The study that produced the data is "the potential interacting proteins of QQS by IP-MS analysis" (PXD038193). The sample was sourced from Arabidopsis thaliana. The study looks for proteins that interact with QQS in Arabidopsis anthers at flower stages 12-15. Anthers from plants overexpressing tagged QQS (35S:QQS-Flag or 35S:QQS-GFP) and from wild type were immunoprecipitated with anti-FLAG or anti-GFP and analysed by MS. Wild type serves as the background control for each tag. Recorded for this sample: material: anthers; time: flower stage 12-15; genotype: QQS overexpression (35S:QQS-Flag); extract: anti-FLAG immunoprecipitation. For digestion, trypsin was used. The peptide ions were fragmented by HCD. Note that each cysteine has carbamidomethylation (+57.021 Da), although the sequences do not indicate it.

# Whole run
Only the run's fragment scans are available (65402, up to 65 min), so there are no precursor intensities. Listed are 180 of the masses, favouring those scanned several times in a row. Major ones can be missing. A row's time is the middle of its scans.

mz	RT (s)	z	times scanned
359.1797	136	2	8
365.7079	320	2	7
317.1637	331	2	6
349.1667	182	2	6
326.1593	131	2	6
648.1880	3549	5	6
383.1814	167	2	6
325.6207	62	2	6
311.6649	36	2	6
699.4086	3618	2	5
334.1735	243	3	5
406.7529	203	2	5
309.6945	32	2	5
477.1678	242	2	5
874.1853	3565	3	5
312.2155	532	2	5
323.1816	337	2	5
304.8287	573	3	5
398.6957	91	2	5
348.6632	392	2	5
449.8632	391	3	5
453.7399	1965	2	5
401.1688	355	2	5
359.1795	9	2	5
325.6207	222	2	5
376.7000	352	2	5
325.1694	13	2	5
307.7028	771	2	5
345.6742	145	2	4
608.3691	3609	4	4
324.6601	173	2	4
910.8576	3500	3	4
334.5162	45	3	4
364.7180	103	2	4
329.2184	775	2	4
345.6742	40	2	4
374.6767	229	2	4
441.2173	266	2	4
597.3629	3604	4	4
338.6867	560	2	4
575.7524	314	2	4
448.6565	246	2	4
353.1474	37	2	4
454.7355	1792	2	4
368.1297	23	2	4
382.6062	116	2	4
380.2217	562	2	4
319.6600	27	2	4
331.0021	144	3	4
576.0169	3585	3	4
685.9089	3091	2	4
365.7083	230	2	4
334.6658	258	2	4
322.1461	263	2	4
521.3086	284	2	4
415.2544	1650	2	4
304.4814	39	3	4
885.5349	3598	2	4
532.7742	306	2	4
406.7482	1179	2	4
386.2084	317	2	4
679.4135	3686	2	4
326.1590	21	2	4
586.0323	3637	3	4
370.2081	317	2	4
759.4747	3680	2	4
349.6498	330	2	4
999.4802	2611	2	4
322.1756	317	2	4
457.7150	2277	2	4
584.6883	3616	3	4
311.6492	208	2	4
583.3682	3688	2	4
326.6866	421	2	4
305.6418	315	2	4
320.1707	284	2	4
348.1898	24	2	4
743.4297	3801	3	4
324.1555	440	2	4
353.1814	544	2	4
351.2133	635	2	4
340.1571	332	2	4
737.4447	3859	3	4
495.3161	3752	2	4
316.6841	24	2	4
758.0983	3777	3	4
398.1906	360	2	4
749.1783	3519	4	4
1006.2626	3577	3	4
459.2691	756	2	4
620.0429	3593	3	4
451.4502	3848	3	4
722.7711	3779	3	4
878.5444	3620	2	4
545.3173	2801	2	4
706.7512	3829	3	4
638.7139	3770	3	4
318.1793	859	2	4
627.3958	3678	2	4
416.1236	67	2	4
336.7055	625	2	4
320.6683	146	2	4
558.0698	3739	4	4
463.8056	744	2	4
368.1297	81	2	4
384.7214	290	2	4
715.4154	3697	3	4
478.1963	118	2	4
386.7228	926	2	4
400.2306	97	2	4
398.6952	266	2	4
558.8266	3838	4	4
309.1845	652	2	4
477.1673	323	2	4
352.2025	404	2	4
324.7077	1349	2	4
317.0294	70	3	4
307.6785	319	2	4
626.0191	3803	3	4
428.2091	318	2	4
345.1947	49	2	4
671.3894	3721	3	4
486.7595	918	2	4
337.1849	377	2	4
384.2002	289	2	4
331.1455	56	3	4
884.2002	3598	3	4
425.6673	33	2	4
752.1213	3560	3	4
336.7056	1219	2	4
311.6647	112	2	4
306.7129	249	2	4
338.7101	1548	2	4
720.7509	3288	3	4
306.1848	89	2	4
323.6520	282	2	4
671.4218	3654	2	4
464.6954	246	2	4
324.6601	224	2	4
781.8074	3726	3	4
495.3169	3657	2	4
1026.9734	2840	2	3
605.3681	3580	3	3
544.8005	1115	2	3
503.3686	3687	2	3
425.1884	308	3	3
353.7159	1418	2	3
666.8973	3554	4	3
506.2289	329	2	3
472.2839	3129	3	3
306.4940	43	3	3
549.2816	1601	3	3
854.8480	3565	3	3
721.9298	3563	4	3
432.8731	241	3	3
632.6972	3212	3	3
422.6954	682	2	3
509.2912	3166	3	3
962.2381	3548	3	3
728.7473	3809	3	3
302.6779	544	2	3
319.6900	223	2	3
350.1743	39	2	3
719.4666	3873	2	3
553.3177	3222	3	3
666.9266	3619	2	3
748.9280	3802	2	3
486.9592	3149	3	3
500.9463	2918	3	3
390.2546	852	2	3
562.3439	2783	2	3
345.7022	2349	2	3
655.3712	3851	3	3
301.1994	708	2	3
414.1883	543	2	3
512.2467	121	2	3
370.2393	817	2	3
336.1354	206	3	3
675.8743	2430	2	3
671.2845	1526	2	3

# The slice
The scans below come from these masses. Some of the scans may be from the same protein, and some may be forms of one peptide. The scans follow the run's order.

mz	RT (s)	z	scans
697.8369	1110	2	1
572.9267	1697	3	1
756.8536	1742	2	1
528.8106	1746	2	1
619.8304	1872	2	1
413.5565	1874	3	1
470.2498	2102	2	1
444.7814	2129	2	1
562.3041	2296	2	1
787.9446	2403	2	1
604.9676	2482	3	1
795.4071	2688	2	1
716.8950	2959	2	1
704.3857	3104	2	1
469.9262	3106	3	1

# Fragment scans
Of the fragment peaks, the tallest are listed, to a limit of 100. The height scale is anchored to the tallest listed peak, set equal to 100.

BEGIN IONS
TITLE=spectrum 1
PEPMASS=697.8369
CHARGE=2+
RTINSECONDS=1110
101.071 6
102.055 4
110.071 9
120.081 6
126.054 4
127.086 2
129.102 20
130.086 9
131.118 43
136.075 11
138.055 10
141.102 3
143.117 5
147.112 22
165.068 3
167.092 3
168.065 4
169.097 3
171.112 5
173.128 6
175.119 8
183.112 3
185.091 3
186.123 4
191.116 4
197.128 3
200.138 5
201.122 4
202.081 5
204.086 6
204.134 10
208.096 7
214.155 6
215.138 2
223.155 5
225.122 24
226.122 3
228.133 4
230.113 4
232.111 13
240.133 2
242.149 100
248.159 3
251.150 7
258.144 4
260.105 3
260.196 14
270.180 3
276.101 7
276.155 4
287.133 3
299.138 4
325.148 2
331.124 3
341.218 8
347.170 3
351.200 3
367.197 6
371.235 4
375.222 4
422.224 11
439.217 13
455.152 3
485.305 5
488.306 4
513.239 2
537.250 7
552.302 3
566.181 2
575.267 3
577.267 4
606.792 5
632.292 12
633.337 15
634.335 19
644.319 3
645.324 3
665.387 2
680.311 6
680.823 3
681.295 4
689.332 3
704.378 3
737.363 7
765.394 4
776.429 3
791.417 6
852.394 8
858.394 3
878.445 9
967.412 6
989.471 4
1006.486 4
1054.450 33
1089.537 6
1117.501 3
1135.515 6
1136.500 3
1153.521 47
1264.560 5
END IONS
Marked peaks: Imm-Q = 101.071; y1-H2O+ = 129.102; y1-NH3+ = 130.086; y1+ = 147.112; int. SL-CO = 173.128; int. SL-H2O = 183.112; int. QV-CO = 200.138; int. SL = 201.122; a2+ = 214.155; b2-NH3+ = 225.122; int. QV = 228.133; b2+ = 242.149; y2+ = 248.159; b3+ = 341.218; y4+ = 422.224; y5+ = 537.250; y11++ = 577.267; y12-H2O++ = 632.292; y7+ = 737.363; y8+ = 852.394; y9+ = 967.412; y10+ = 1054.450; y11-H2O+ = 1135.515; y11-NH3+ = 1136.500; y11+ = 1153.521; y12-NH3+ = 1264.560
Hits: {"LQVSDDSLDSSTK": "99%"}
From: Nuclear pore complex protein NUP205 (NUP205, F4KBW6)

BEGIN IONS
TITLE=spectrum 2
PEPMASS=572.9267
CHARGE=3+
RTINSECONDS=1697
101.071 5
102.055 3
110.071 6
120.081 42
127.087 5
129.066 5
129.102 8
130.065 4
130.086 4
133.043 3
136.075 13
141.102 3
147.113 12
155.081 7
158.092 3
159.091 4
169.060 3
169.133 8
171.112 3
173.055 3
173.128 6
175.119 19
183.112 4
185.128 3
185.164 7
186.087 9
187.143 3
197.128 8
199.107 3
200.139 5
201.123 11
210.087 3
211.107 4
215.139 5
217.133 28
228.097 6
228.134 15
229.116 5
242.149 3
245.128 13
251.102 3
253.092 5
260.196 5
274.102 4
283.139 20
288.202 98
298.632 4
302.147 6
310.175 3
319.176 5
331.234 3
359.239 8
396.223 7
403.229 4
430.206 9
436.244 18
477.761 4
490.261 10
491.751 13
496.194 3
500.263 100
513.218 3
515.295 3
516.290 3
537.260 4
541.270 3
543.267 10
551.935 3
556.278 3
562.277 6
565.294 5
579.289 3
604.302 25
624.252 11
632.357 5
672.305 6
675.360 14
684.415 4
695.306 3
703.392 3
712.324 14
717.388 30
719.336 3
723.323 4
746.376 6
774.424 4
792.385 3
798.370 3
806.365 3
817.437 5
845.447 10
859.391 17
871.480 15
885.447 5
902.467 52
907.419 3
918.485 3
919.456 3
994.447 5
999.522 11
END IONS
Marked peaks: Imm-Q = 101.071; Imm-E = 102.055; Imm-H = 110.071; y1-H2O+ = 129.102; y1-NH3+ = 130.086; Imm-C(cam) = 133.043; y1+ = 147.113; Imm-W = 159.091; b2+ = 253.092; y2+ = 260.196; y3+ = 331.234; b4+ = 496.194; b5+ = 624.252; y6+ = 632.357; b6+ = 723.323; y7+ = 792.385; y8+ = 907.419; y9+ = 994.447
Hits: {"DHGWQVSDCTAEALK": "90%"}
From: Amyrin synthase LUP2 (LUP2, Q8RWT0) (or a close relative)
Another precursor seems to contribute: FPGQLNSDLR [z=2] - y1+ = 175.119; b2+ = 245.128; y2+ = 288.202; b3+ = 302.147; y3+ = 403.229; b4+ = 430.206; y4+ = 490.261; y5+ = 604.302; y6+ = 717.388; y7+ = 845.447; b8+ = 859.391; y8+ = 902.467; y9+ = 999.522

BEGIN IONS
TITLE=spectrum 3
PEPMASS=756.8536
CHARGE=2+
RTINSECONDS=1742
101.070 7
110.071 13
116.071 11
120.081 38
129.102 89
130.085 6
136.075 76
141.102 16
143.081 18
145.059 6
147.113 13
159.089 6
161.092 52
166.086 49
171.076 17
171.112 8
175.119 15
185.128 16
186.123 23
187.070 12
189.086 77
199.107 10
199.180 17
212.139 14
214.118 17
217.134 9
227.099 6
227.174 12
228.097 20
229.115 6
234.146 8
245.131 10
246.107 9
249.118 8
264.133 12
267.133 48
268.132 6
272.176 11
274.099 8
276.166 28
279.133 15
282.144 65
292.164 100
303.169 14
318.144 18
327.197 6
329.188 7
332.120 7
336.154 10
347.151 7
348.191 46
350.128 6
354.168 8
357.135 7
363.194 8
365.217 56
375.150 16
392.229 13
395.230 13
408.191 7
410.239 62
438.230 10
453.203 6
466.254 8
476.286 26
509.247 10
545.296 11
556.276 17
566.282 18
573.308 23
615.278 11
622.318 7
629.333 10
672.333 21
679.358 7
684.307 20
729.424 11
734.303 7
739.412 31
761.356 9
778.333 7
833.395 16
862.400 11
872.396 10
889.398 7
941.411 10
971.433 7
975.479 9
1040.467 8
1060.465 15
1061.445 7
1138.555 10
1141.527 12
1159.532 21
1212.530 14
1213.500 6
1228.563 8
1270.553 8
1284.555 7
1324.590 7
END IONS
Marked peaks: Imm-H = 110.071; Imm-F = 120.081; Imm-Y = 136.075; a2+ = 161.092; y1+ = 166.086; b2-H2O+ = 171.076; b2+ = 189.086; b3-H2O+ = 228.097; b3+ = 246.107; y2-H2O+ = 249.118; y2+ = 267.133; y3-H2O+ = 336.154; y3+ = 354.168; b4-H2O+ = 357.135; b4+ = 375.150; b12-NH3++ = 615.278; y7+ = 761.356; y8+ = 862.400; b8+ = 889.398; y9+ = 975.479; b10+ = 1060.465; y10+ = 1138.555; b11-H2O+ = 1141.527; b11+ = 1159.532; b12-H2O+ = 1228.563
Hits: {"TSGEYLTHNGVSTF": "99%"}
From: 2,3-bisphosphoglycerate-independent phosphoglycerate mutase 1 (PGM1, O04499)

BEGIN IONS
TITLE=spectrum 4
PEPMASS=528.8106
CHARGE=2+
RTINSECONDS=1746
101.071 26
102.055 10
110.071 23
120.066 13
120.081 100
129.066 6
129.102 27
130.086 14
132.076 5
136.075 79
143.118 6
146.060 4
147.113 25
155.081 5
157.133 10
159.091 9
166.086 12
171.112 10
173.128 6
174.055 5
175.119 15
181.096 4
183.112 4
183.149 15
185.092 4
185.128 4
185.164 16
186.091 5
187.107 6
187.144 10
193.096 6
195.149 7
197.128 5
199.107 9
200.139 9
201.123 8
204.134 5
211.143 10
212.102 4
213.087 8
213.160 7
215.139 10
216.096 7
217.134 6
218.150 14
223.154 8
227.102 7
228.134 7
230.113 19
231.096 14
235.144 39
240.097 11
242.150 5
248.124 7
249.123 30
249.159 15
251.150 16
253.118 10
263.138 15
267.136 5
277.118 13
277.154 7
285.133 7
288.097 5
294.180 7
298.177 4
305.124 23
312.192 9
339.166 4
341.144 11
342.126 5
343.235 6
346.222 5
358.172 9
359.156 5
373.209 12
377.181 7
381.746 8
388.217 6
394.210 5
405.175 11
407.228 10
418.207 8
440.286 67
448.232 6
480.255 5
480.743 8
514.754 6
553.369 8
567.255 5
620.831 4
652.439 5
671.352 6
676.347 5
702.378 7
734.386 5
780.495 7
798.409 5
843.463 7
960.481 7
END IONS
Marked peaks: Imm-Q = 101.071; Imm-E = 102.055; Imm-F = 120.081; y1-H2O+ = 129.102; y1-NH3+ = 130.086; y1+ = 147.113; a2+ = 249.123; b2+ = 277.118; int. PPV = 294.180; y3+ = 343.235; a3+ = 377.181; b3+ = 405.175; y4+ = 440.286; y5+ = 553.369; y6+ = 652.439; y7+ = 780.495
Hits: {"FEQVIPPVK": "99%"}
From: Amyrin synthase LUP2 (LUP2, Q8RWT0) (or a close relative)

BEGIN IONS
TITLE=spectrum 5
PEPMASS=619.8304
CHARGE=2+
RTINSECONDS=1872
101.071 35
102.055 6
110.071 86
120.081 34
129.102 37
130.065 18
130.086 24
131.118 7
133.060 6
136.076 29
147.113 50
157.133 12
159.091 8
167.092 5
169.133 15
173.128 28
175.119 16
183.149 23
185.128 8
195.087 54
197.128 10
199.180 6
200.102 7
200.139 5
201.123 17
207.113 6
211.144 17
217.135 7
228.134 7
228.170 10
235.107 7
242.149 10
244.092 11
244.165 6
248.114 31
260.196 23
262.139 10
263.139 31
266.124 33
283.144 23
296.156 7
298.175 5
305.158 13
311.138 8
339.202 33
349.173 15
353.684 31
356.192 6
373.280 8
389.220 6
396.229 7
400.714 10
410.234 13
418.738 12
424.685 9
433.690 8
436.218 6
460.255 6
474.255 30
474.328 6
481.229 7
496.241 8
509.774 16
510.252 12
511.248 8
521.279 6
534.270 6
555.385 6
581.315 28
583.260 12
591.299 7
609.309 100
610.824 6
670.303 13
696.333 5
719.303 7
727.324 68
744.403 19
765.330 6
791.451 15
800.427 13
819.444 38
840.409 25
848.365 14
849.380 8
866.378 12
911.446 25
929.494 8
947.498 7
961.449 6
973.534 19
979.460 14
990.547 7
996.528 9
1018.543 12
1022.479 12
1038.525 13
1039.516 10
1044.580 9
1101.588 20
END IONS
Marked peaks: Imm-H = 110.071; y1-H2O+ = 129.102; y1-NH3+ = 130.086; y1+ = 147.113; Imm-W = 159.091; a2+ = 167.092; b2+ = 195.087; b3-H2O+ = 248.114; y2+ = 260.196; b3+ = 266.124; y3+ = 373.280; b8-H2O++ = 424.685; b8++ = 433.690; y4+ = 474.328; b9-H2O++ = 481.229; precursor-H2O++ = 610.824; b7+ = 765.330; b8-H2O+ = 848.365; b8+ = 866.378; b9-H2O+ = 961.449; y8+ = 973.534; b9+ = 979.460; y9+ = 1044.580; y10+ = 1101.588
Hits: {"HGAPDTWTLIK": "99%"}
From: 2,3-bisphosphoglycerate-independent phosphoglycerate mutase 1 (PGM1, O04499)
Another precursor seems to contribute: RHESVPLQAIGSSFSDK [z=3] - y2+ = 262.139; y3+ = 349.173; y4+ = 496.241; b5+ = 609.309; y6+ = 670.303; y7+ = 727.324; b7+ = 819.444; y8+ = 840.409; y9+ = 911.446; b8+ = 947.498; b9+ = 1018.543

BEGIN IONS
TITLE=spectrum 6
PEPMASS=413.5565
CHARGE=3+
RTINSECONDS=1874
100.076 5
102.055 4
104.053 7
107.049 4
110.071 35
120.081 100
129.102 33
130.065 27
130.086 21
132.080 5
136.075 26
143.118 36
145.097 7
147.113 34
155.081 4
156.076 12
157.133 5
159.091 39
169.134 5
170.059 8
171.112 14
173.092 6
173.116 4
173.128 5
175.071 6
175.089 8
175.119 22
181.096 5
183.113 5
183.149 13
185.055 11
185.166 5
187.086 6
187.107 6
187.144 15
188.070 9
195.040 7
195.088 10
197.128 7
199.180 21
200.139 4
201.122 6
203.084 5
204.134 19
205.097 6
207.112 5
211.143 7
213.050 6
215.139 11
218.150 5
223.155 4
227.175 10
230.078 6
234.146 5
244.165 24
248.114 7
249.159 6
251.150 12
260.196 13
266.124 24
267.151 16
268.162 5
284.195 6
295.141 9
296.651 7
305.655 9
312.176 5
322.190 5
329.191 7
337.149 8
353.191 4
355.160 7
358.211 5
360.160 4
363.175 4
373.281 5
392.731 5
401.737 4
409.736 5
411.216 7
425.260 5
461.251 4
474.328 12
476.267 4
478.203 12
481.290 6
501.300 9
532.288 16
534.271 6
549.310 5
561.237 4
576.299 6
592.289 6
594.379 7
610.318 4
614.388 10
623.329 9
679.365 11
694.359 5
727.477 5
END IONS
The same neutral mass as scan 5, at another charge and at about the same time. The peaks in common include that scan's b2+, b3+, y1+, y2+, y3+ and y4+.
Marked peaks: Imm-H = 110.071; y1-H2O+ = 129.102; y1-NH3+ = 130.086; y1+ = 147.113; Imm-W = 159.091; y3++ = 187.144; b2+ = 195.088; b3-H2O+ = 248.114; y2+ = 260.196; b3+ = 266.124; y5-NH3++ = 322.190; b4+ = 363.175; y3+ = 373.281; y4+ = 474.328; b5+ = 478.203; b6-H2O+ = 561.237
Hits: {"HGAPDTWTLIK": "99%"}
From: 2,3-bisphosphoglycerate-independent phosphoglycerate mutase 1 (PGM1, O04499)

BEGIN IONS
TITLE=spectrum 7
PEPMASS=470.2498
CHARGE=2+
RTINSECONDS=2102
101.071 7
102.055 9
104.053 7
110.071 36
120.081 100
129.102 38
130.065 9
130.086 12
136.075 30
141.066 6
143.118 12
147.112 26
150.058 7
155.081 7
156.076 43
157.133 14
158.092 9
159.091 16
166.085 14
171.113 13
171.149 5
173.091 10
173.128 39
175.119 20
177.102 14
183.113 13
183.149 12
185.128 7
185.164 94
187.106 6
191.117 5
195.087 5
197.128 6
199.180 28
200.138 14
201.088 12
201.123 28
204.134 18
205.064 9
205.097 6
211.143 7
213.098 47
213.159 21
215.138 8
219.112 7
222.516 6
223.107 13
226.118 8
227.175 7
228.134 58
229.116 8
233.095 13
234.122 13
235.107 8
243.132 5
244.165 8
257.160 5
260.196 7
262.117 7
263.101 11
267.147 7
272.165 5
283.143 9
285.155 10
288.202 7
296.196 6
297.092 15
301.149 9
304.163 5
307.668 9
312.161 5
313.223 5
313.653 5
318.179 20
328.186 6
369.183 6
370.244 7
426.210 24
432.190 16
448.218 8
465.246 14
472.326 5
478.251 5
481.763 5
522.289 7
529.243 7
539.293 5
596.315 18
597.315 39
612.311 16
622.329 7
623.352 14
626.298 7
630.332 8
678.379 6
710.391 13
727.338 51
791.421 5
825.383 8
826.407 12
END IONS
Marked peaks: Imm-F = 120.081; y1-H2O+ = 129.102; y1-NH3+ = 130.086; y1+ = 147.112; a2+ = 185.164; y2-NH3+ = 187.106; y2+ = 204.134; b2+ = 213.159; y3-NH3+ = 301.149; y3+ = 318.179; b3+ = 328.186; y4-NH3+ = 448.218; y4+ = 465.246; y5+ = 612.311; b5+ = 622.329; y6+ = 727.338; y7+ = 826.407
Hits: {"LVDFFNGK": "99%"}
From: Heat shock 70 kDa protein 3 (HSP70-3, O65719)

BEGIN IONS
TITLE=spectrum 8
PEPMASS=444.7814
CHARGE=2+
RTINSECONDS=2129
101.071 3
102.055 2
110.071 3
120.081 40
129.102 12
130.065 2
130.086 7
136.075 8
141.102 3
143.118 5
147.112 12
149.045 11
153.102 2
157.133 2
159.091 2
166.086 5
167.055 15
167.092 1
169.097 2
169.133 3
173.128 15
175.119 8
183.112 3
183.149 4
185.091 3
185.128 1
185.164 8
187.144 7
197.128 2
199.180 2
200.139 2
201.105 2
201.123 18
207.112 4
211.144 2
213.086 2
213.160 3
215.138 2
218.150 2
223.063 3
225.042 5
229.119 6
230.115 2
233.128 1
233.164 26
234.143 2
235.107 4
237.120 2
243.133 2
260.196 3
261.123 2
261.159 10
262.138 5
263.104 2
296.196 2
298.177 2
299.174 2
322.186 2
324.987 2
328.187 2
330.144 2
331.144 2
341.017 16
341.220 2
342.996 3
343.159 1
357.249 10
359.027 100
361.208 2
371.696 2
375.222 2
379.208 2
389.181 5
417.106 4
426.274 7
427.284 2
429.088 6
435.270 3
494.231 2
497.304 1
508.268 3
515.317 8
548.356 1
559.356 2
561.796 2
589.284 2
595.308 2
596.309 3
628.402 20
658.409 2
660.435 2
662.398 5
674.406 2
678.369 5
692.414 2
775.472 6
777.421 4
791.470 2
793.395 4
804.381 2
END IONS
Marked peaks: Imm-F = 120.081; y1-H2O+ = 129.102; y1-NH3+ = 130.086; y1+ = 147.112; a2+ = 233.164; y2+ = 260.196; b2+ = 261.159; int. SPI = 298.177; y3+ = 357.249; y4-H2O+ = 426.274; y5-H2O+ = 497.304; y5+ = 515.317; y6+ = 628.402; y7+ = 775.472
Hits: {"LFIASPIK": "85%"}
From: Nuclear pore complex protein NUP205 (NUP205, F4KBW6)

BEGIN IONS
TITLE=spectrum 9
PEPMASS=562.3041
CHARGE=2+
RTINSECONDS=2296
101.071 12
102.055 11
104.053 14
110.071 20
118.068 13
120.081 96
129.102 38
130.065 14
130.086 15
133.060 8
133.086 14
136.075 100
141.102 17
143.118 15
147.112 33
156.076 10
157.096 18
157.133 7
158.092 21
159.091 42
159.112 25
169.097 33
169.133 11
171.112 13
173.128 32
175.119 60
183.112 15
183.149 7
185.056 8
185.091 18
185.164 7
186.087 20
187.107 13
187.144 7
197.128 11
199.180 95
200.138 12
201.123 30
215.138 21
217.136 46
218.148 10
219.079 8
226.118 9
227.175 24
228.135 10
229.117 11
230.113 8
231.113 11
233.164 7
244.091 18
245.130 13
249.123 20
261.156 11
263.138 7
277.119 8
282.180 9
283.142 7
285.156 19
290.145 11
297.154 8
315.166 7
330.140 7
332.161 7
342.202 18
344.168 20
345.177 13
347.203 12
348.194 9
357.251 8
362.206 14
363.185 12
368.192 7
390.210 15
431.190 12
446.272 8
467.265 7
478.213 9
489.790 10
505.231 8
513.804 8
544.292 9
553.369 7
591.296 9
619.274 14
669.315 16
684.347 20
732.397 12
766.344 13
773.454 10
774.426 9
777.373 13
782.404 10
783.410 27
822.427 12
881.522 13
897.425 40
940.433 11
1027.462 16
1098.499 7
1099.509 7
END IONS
Marked peaks: Imm-F = 120.081; y1-H2O+ = 129.102; y1-NH3+ = 130.086; y1+ = 147.112; a2+ = 199.180; b2+ = 227.175; y2+ = 261.156; b3+ = 342.202; y6+ = 669.315; y7+ = 782.404; y8+ = 897.425
Hits: {"LIDLSSFSNK": "99%"}
From: Nuclear pore complex protein NUP205 (NUP205, F4KBW6)

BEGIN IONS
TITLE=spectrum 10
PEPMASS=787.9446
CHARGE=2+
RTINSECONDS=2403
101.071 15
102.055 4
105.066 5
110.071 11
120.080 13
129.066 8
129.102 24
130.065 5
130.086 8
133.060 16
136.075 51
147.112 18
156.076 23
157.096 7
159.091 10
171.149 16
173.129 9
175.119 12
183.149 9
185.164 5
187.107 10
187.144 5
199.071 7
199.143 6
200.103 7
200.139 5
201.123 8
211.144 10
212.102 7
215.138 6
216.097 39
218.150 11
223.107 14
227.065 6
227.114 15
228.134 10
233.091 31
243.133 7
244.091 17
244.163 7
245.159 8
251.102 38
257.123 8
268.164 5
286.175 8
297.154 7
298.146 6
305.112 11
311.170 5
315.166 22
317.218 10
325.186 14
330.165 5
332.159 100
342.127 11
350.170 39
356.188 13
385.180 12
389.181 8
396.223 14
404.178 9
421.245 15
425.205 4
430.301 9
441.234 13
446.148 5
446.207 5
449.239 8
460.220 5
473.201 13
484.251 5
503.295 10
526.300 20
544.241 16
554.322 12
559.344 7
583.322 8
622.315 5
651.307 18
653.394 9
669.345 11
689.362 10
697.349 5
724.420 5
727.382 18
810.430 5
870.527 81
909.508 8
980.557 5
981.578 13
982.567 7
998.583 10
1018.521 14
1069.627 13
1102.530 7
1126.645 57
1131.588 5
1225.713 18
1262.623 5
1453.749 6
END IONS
Marked peaks: Imm-Q = 101.071; Imm-E = 102.055; int. GA = 129.066; y1-H2O+ = 129.102; y1-NH3+ = 130.086; Imm-Y = 136.075; y1+ = 147.112; int. VG = 157.096; int. VV-CO = 171.149; int. SV = 187.107; int. TI-CO = 187.144; int. VV = 199.143; int. AQ = 200.103; y2-H2O+ = 200.139; y2-NH3+ = 201.123; int. TI = 215.138; y2+ = 218.150; a2+ = 223.107; int. VGA = 228.134; b2-H2O+ = 233.091; int. IE = 243.133; b2+ = 251.102; int. GAQ = 257.123; int. SVV-H2O = 268.164; int. SVV = 286.175; int. AQP = 297.154; y3+ = 317.218; b3-H2O+ = 332.159; b3+ = 350.170; a4+ = 421.245; y4+ = 430.301; int. PTIE = 441.234; b4+ = 449.239; int. PTIEI = 554.322; y5+ = 559.344; y8+ = 870.527; y9+ = 998.583; y10+ = 1069.627; y11+ = 1126.645; y12+ = 1225.713
Hits: {"YSVVGAQPTIEIVAK": "99%"}
From: Anthranilate synthase alpha subunit 2, chloroplastic (ASA2, P32069)

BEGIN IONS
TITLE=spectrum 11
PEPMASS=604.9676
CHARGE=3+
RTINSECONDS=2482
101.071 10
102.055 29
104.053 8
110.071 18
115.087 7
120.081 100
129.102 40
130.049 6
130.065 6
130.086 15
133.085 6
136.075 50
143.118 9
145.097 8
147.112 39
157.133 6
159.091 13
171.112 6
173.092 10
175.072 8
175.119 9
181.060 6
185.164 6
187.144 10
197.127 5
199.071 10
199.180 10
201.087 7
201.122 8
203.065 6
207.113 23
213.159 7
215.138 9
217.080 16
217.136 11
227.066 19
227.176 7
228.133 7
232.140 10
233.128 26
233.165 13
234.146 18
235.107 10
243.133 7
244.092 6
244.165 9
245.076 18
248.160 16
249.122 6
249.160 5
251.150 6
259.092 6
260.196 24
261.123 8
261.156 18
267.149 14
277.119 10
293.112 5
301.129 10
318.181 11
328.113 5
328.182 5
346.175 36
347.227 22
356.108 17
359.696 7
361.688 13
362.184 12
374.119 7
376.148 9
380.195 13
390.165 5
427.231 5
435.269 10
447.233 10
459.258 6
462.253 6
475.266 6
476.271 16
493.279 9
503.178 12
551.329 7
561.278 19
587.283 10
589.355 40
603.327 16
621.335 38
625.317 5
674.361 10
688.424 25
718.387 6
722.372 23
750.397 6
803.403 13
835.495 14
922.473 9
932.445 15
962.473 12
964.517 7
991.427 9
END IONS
Marked peaks: Imm-Q = 101.071; a1+ = 102.055; Imm-H = 110.071; y1-H2O+ = 129.102; y1-NH3+ = 130.086; Imm-Y = 136.075; y1+ = 147.112; Imm-W = 159.091; a2+ = 215.138; b2+ = 243.133; y2+ = 261.156; b6++ = 359.696; b3-H2O+ = 362.184; b3+ = 380.195; int. PYE = 390.165; y3+ = 447.233; b4-H2O+ = 475.266; b4+ = 493.279; y4+ = 561.278; b5-H2O+ = 603.327; b5+ = 621.335; y5+ = 674.361; b6+ = 718.387; y6+ = 803.403; y7+ = 932.445
Hits: {"ELHLQPYEEINWNK": "99%"}
From: Amyrin synthase LUP2 (LUP2, Q8RWT0) (or a close relative)
Another precursor seems to contribute: EDEFVLELSK [z=2] - y2+ = 234.146; b2+ = 245.076; y3+ = 347.227; b3+ = 374.119; y4+ = 476.271; y5+ = 589.355; y6+ = 688.424; y7+ = 835.495

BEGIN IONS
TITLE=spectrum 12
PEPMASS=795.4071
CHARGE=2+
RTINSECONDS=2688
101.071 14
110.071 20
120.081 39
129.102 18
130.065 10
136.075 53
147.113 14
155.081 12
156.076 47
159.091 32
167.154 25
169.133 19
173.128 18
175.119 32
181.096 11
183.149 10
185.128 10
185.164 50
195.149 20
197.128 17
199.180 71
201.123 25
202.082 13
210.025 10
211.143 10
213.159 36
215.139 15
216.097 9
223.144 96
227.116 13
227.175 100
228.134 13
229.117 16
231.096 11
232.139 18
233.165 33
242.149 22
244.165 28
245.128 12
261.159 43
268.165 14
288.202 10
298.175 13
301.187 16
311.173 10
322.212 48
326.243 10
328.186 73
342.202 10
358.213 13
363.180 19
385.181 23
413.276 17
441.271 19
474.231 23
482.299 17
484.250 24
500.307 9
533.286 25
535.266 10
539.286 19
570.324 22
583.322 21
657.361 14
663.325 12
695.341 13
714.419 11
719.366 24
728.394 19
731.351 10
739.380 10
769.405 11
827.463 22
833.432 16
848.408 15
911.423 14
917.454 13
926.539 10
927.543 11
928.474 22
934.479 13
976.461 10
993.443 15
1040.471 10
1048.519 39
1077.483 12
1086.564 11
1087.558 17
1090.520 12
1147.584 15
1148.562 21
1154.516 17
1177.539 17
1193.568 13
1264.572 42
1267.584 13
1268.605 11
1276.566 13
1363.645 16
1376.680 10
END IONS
Marked peaks: Imm-Q = 101.071; Imm-W = 159.091; y1+ = 175.119; a2+ = 199.180; b2+ = 227.175; y2+ = 232.139; b3+ = 326.243; y3+ = 363.180; b4+ = 413.276; b5-H2O+ = 482.299; b5+ = 500.307; y5+ = 533.286; y6+ = 719.366; y7+ = 848.408; y8+ = 976.461; y10+ = 1177.539; y11+ = 1264.572; y12+ = 1363.645
Hits: {"LLVSSNQEWGLMGR": "99%"}
From: Nuclear pore complex protein NUP205 (NUP205, F4KBW6)
Another precursor seems to contribute: VLDLVNTGIQCSLR [z=2] - b2+ = 213.159; y2+ = 288.202; b3+ = 328.186; b4+ = 441.271; y4+ = 535.266; y5+ = 663.325; y7+ = 833.432; y8+ = 934.479; y9+ = 1048.519; y10+ = 1147.584

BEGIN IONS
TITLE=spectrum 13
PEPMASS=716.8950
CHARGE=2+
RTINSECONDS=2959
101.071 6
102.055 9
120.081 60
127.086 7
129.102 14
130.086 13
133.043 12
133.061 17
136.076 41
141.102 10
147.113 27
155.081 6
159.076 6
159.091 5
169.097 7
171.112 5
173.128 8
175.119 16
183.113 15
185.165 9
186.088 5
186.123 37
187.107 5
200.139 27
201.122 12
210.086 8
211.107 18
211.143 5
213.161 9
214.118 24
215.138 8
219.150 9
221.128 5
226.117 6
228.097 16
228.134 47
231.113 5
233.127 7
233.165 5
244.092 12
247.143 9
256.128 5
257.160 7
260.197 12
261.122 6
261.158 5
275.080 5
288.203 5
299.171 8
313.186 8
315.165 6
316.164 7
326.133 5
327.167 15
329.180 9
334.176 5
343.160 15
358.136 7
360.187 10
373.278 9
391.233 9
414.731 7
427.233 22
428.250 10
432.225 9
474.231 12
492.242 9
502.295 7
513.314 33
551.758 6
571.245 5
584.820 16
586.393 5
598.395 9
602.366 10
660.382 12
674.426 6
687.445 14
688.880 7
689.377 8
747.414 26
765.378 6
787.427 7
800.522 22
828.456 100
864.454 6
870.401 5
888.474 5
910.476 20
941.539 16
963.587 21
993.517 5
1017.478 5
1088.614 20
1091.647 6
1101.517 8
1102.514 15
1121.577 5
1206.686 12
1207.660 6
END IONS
Marked peaks: Imm-E = 102.055; Imm-F = 120.081; b2+ = 159.076; y1+ = 175.119; b3-H2O+ = 228.097; y2+ = 288.203; int. ISN = 315.165; int. SVF-H2O = 316.164; b4-H2O+ = 327.167; int. SVF = 334.176; y7++ = 414.731; int. ISNL = 428.250; b5-H2O+ = 474.231; b5+ = 492.242; y5+ = 602.366; y7+ = 828.456; y8+ = 941.539; y9+ = 1088.614
Hits: {"ASSVFIPEISNLR": "99%"}
From: F-box protein SKIP16 (SKIP16, Q9LND7)

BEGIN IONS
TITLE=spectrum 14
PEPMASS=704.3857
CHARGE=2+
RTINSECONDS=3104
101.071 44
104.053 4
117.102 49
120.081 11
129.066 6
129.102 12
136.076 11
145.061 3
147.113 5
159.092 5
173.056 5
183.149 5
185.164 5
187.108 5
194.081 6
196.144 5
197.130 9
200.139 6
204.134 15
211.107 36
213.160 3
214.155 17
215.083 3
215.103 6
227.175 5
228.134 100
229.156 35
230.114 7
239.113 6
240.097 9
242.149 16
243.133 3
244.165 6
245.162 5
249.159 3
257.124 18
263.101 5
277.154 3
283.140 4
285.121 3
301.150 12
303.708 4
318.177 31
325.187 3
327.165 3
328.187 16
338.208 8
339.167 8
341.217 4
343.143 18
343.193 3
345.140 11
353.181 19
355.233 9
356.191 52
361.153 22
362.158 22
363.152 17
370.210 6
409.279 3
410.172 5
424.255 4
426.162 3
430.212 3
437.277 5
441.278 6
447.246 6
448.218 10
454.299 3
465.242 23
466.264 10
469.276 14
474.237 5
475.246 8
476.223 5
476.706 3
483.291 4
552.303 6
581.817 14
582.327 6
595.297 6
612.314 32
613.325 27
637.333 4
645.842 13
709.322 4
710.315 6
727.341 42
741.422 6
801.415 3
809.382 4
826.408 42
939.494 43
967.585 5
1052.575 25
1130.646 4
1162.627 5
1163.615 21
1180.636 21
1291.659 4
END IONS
Relative to scan 7, the neutral mass is about 468.27 Da heavier. The peaks in common include scan 7's y1+, y2+, y3+, y4+, y5+, y6+ and y7+.
Marked peaks: Imm-Q = 101.071; Imm-F = 120.081; y1-H2O+ = 129.102; y1+ = 147.113; int. LV-CO = 185.164; y2-NH3+ = 187.108; a2+ = 200.139; y2+ = 204.134; b2-NH3+ = 211.107; int. LV = 213.160; int. QL-CO = 214.155; int. VD = 215.103; int. LL = 227.175; b2+ = 228.134; int. QL = 242.149; int. QQ = 257.124; int. DF = 263.101; y3-NH3+ = 301.150; y3+ = 318.177; int. LVD = 328.187; b3-NH3+ = 339.167; int. QLL = 355.233; b3+ = 356.191; int. QQL = 370.210; int. DFF = 410.172; y4-NH3+ = 448.218; int. QLLV = 454.299; y4+ = 465.242; b4+ = 469.276; int. QQLL = 483.291; y10-H2O++ = 581.817; y5+ = 612.314; y11-H2O++ = 645.842; y6-NH3+ = 710.315; y6+ = 727.341; y7-NH3+ = 809.382; y7+ = 826.408; y8+ = 939.494; y9+ = 1052.575; y10-H2O+ = 1162.627; y10-NH3+ = 1163.615; y10+ = 1180.636; y11-NH3+ = 1291.659
Hits: {"VQQLLVDFFNGK": "99%"}
From: Heat shock 70 kDa protein 3 (HSP70-3, O65719)

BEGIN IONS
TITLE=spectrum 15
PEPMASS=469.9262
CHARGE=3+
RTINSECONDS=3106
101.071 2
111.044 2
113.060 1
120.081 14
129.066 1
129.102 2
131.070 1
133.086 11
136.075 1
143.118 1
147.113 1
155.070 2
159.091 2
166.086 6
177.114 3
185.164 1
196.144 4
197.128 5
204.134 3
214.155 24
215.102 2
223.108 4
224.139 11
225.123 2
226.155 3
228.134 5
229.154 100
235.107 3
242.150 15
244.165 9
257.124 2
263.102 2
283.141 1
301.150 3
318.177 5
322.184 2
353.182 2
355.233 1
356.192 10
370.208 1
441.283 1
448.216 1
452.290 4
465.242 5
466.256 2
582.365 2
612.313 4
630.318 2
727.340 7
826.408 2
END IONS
Same neutral mass as scan 14, in a different charge state and at about the same time. Shared peaks include that scan's b3+, y1+, y2+, y3+, y4+, y5+, y6+ and y7+.
Marked peaks: Imm-Q = 101.071; Imm-F = 120.081; y1-H2O+ = 129.102; y1+ = 147.113; y2+ = 204.134; b2+ = 228.134; y3-NH3+ = 301.150; y3+ = 318.177; int. QLL = 355.233; b3+ = 356.192; int. QQL = 370.208; y4-NH3+ = 448.216; y4+ = 465.242; b5+ = 582.365; y5+ = 612.313; y6+ = 727.340; y7+ = 826.408
Hits: {"VQQLLVDFFNGK": "99%"}
From: Heat shock 70 kDa protein 3 (HSP70-3, O65719)

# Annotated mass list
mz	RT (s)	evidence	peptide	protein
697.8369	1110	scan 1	LQVSDDSLDSSTK	NUP205
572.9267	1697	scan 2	DHGWQVSDCTAEALK	LUP2 (or a close relative)
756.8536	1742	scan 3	TSGEYLTHNGVSTF	PGM1
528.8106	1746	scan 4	FEQVIPPVK	LUP2 (or a close relative)
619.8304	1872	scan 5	HGAPDTWTLIK	PGM1
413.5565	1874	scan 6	HGAPDTWTLIK	PGM1
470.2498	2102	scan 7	LVDFFNGK	HSP70-3
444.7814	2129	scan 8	LFIASPIK	NUP205
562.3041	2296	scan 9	LIDLSSFSNK	NUP205
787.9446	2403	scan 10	YSVVGAQPTIEIVAK	ASA2
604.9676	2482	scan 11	ELHLQPYEEINWNK	LUP2 (or a close relative)
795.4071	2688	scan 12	LLVSSNQEWGLMGR	NUP205
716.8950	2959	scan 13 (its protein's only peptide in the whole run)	ASSVFIPEISNLR	SKIP16 (rests on one peptide)
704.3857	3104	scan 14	VQQLLVDFFNGK	HSP70-3
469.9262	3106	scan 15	VQQLLVDFFNGK	HSP70-3

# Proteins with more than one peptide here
- Scans 1, 8, 9 and 12: 4 peptides of Nuclear pore complex protein NUP205 (NUP205, F4KBW6). These scans cover residues 97-110, 1143-1152, 1614-1621 and 1654-1666 of its 1838 residues.
- Scans 2, 4 and 11: 3 peptides of Amyrin synthase LUP2 (LUP2, Q8RWT0). These scans cover residues 75-83, 290-303 and 479-493 of its 763 residues. Each could also come from a close relative.
- Scans 3, 5 and 6: 2 peptides of 2,3-bisphosphoglycerate-independent phosphoglycerate mutase 1 (PGM1, O04499). These scans cover residues 53-63 and 340-353 of its 557 residues.
- Scans 7, 14 and 15: 2 peptides of Heat shock 70 kDa protein 3 (HSP70-3, O65719). These scans cover residues 352-363 of its 649 residues.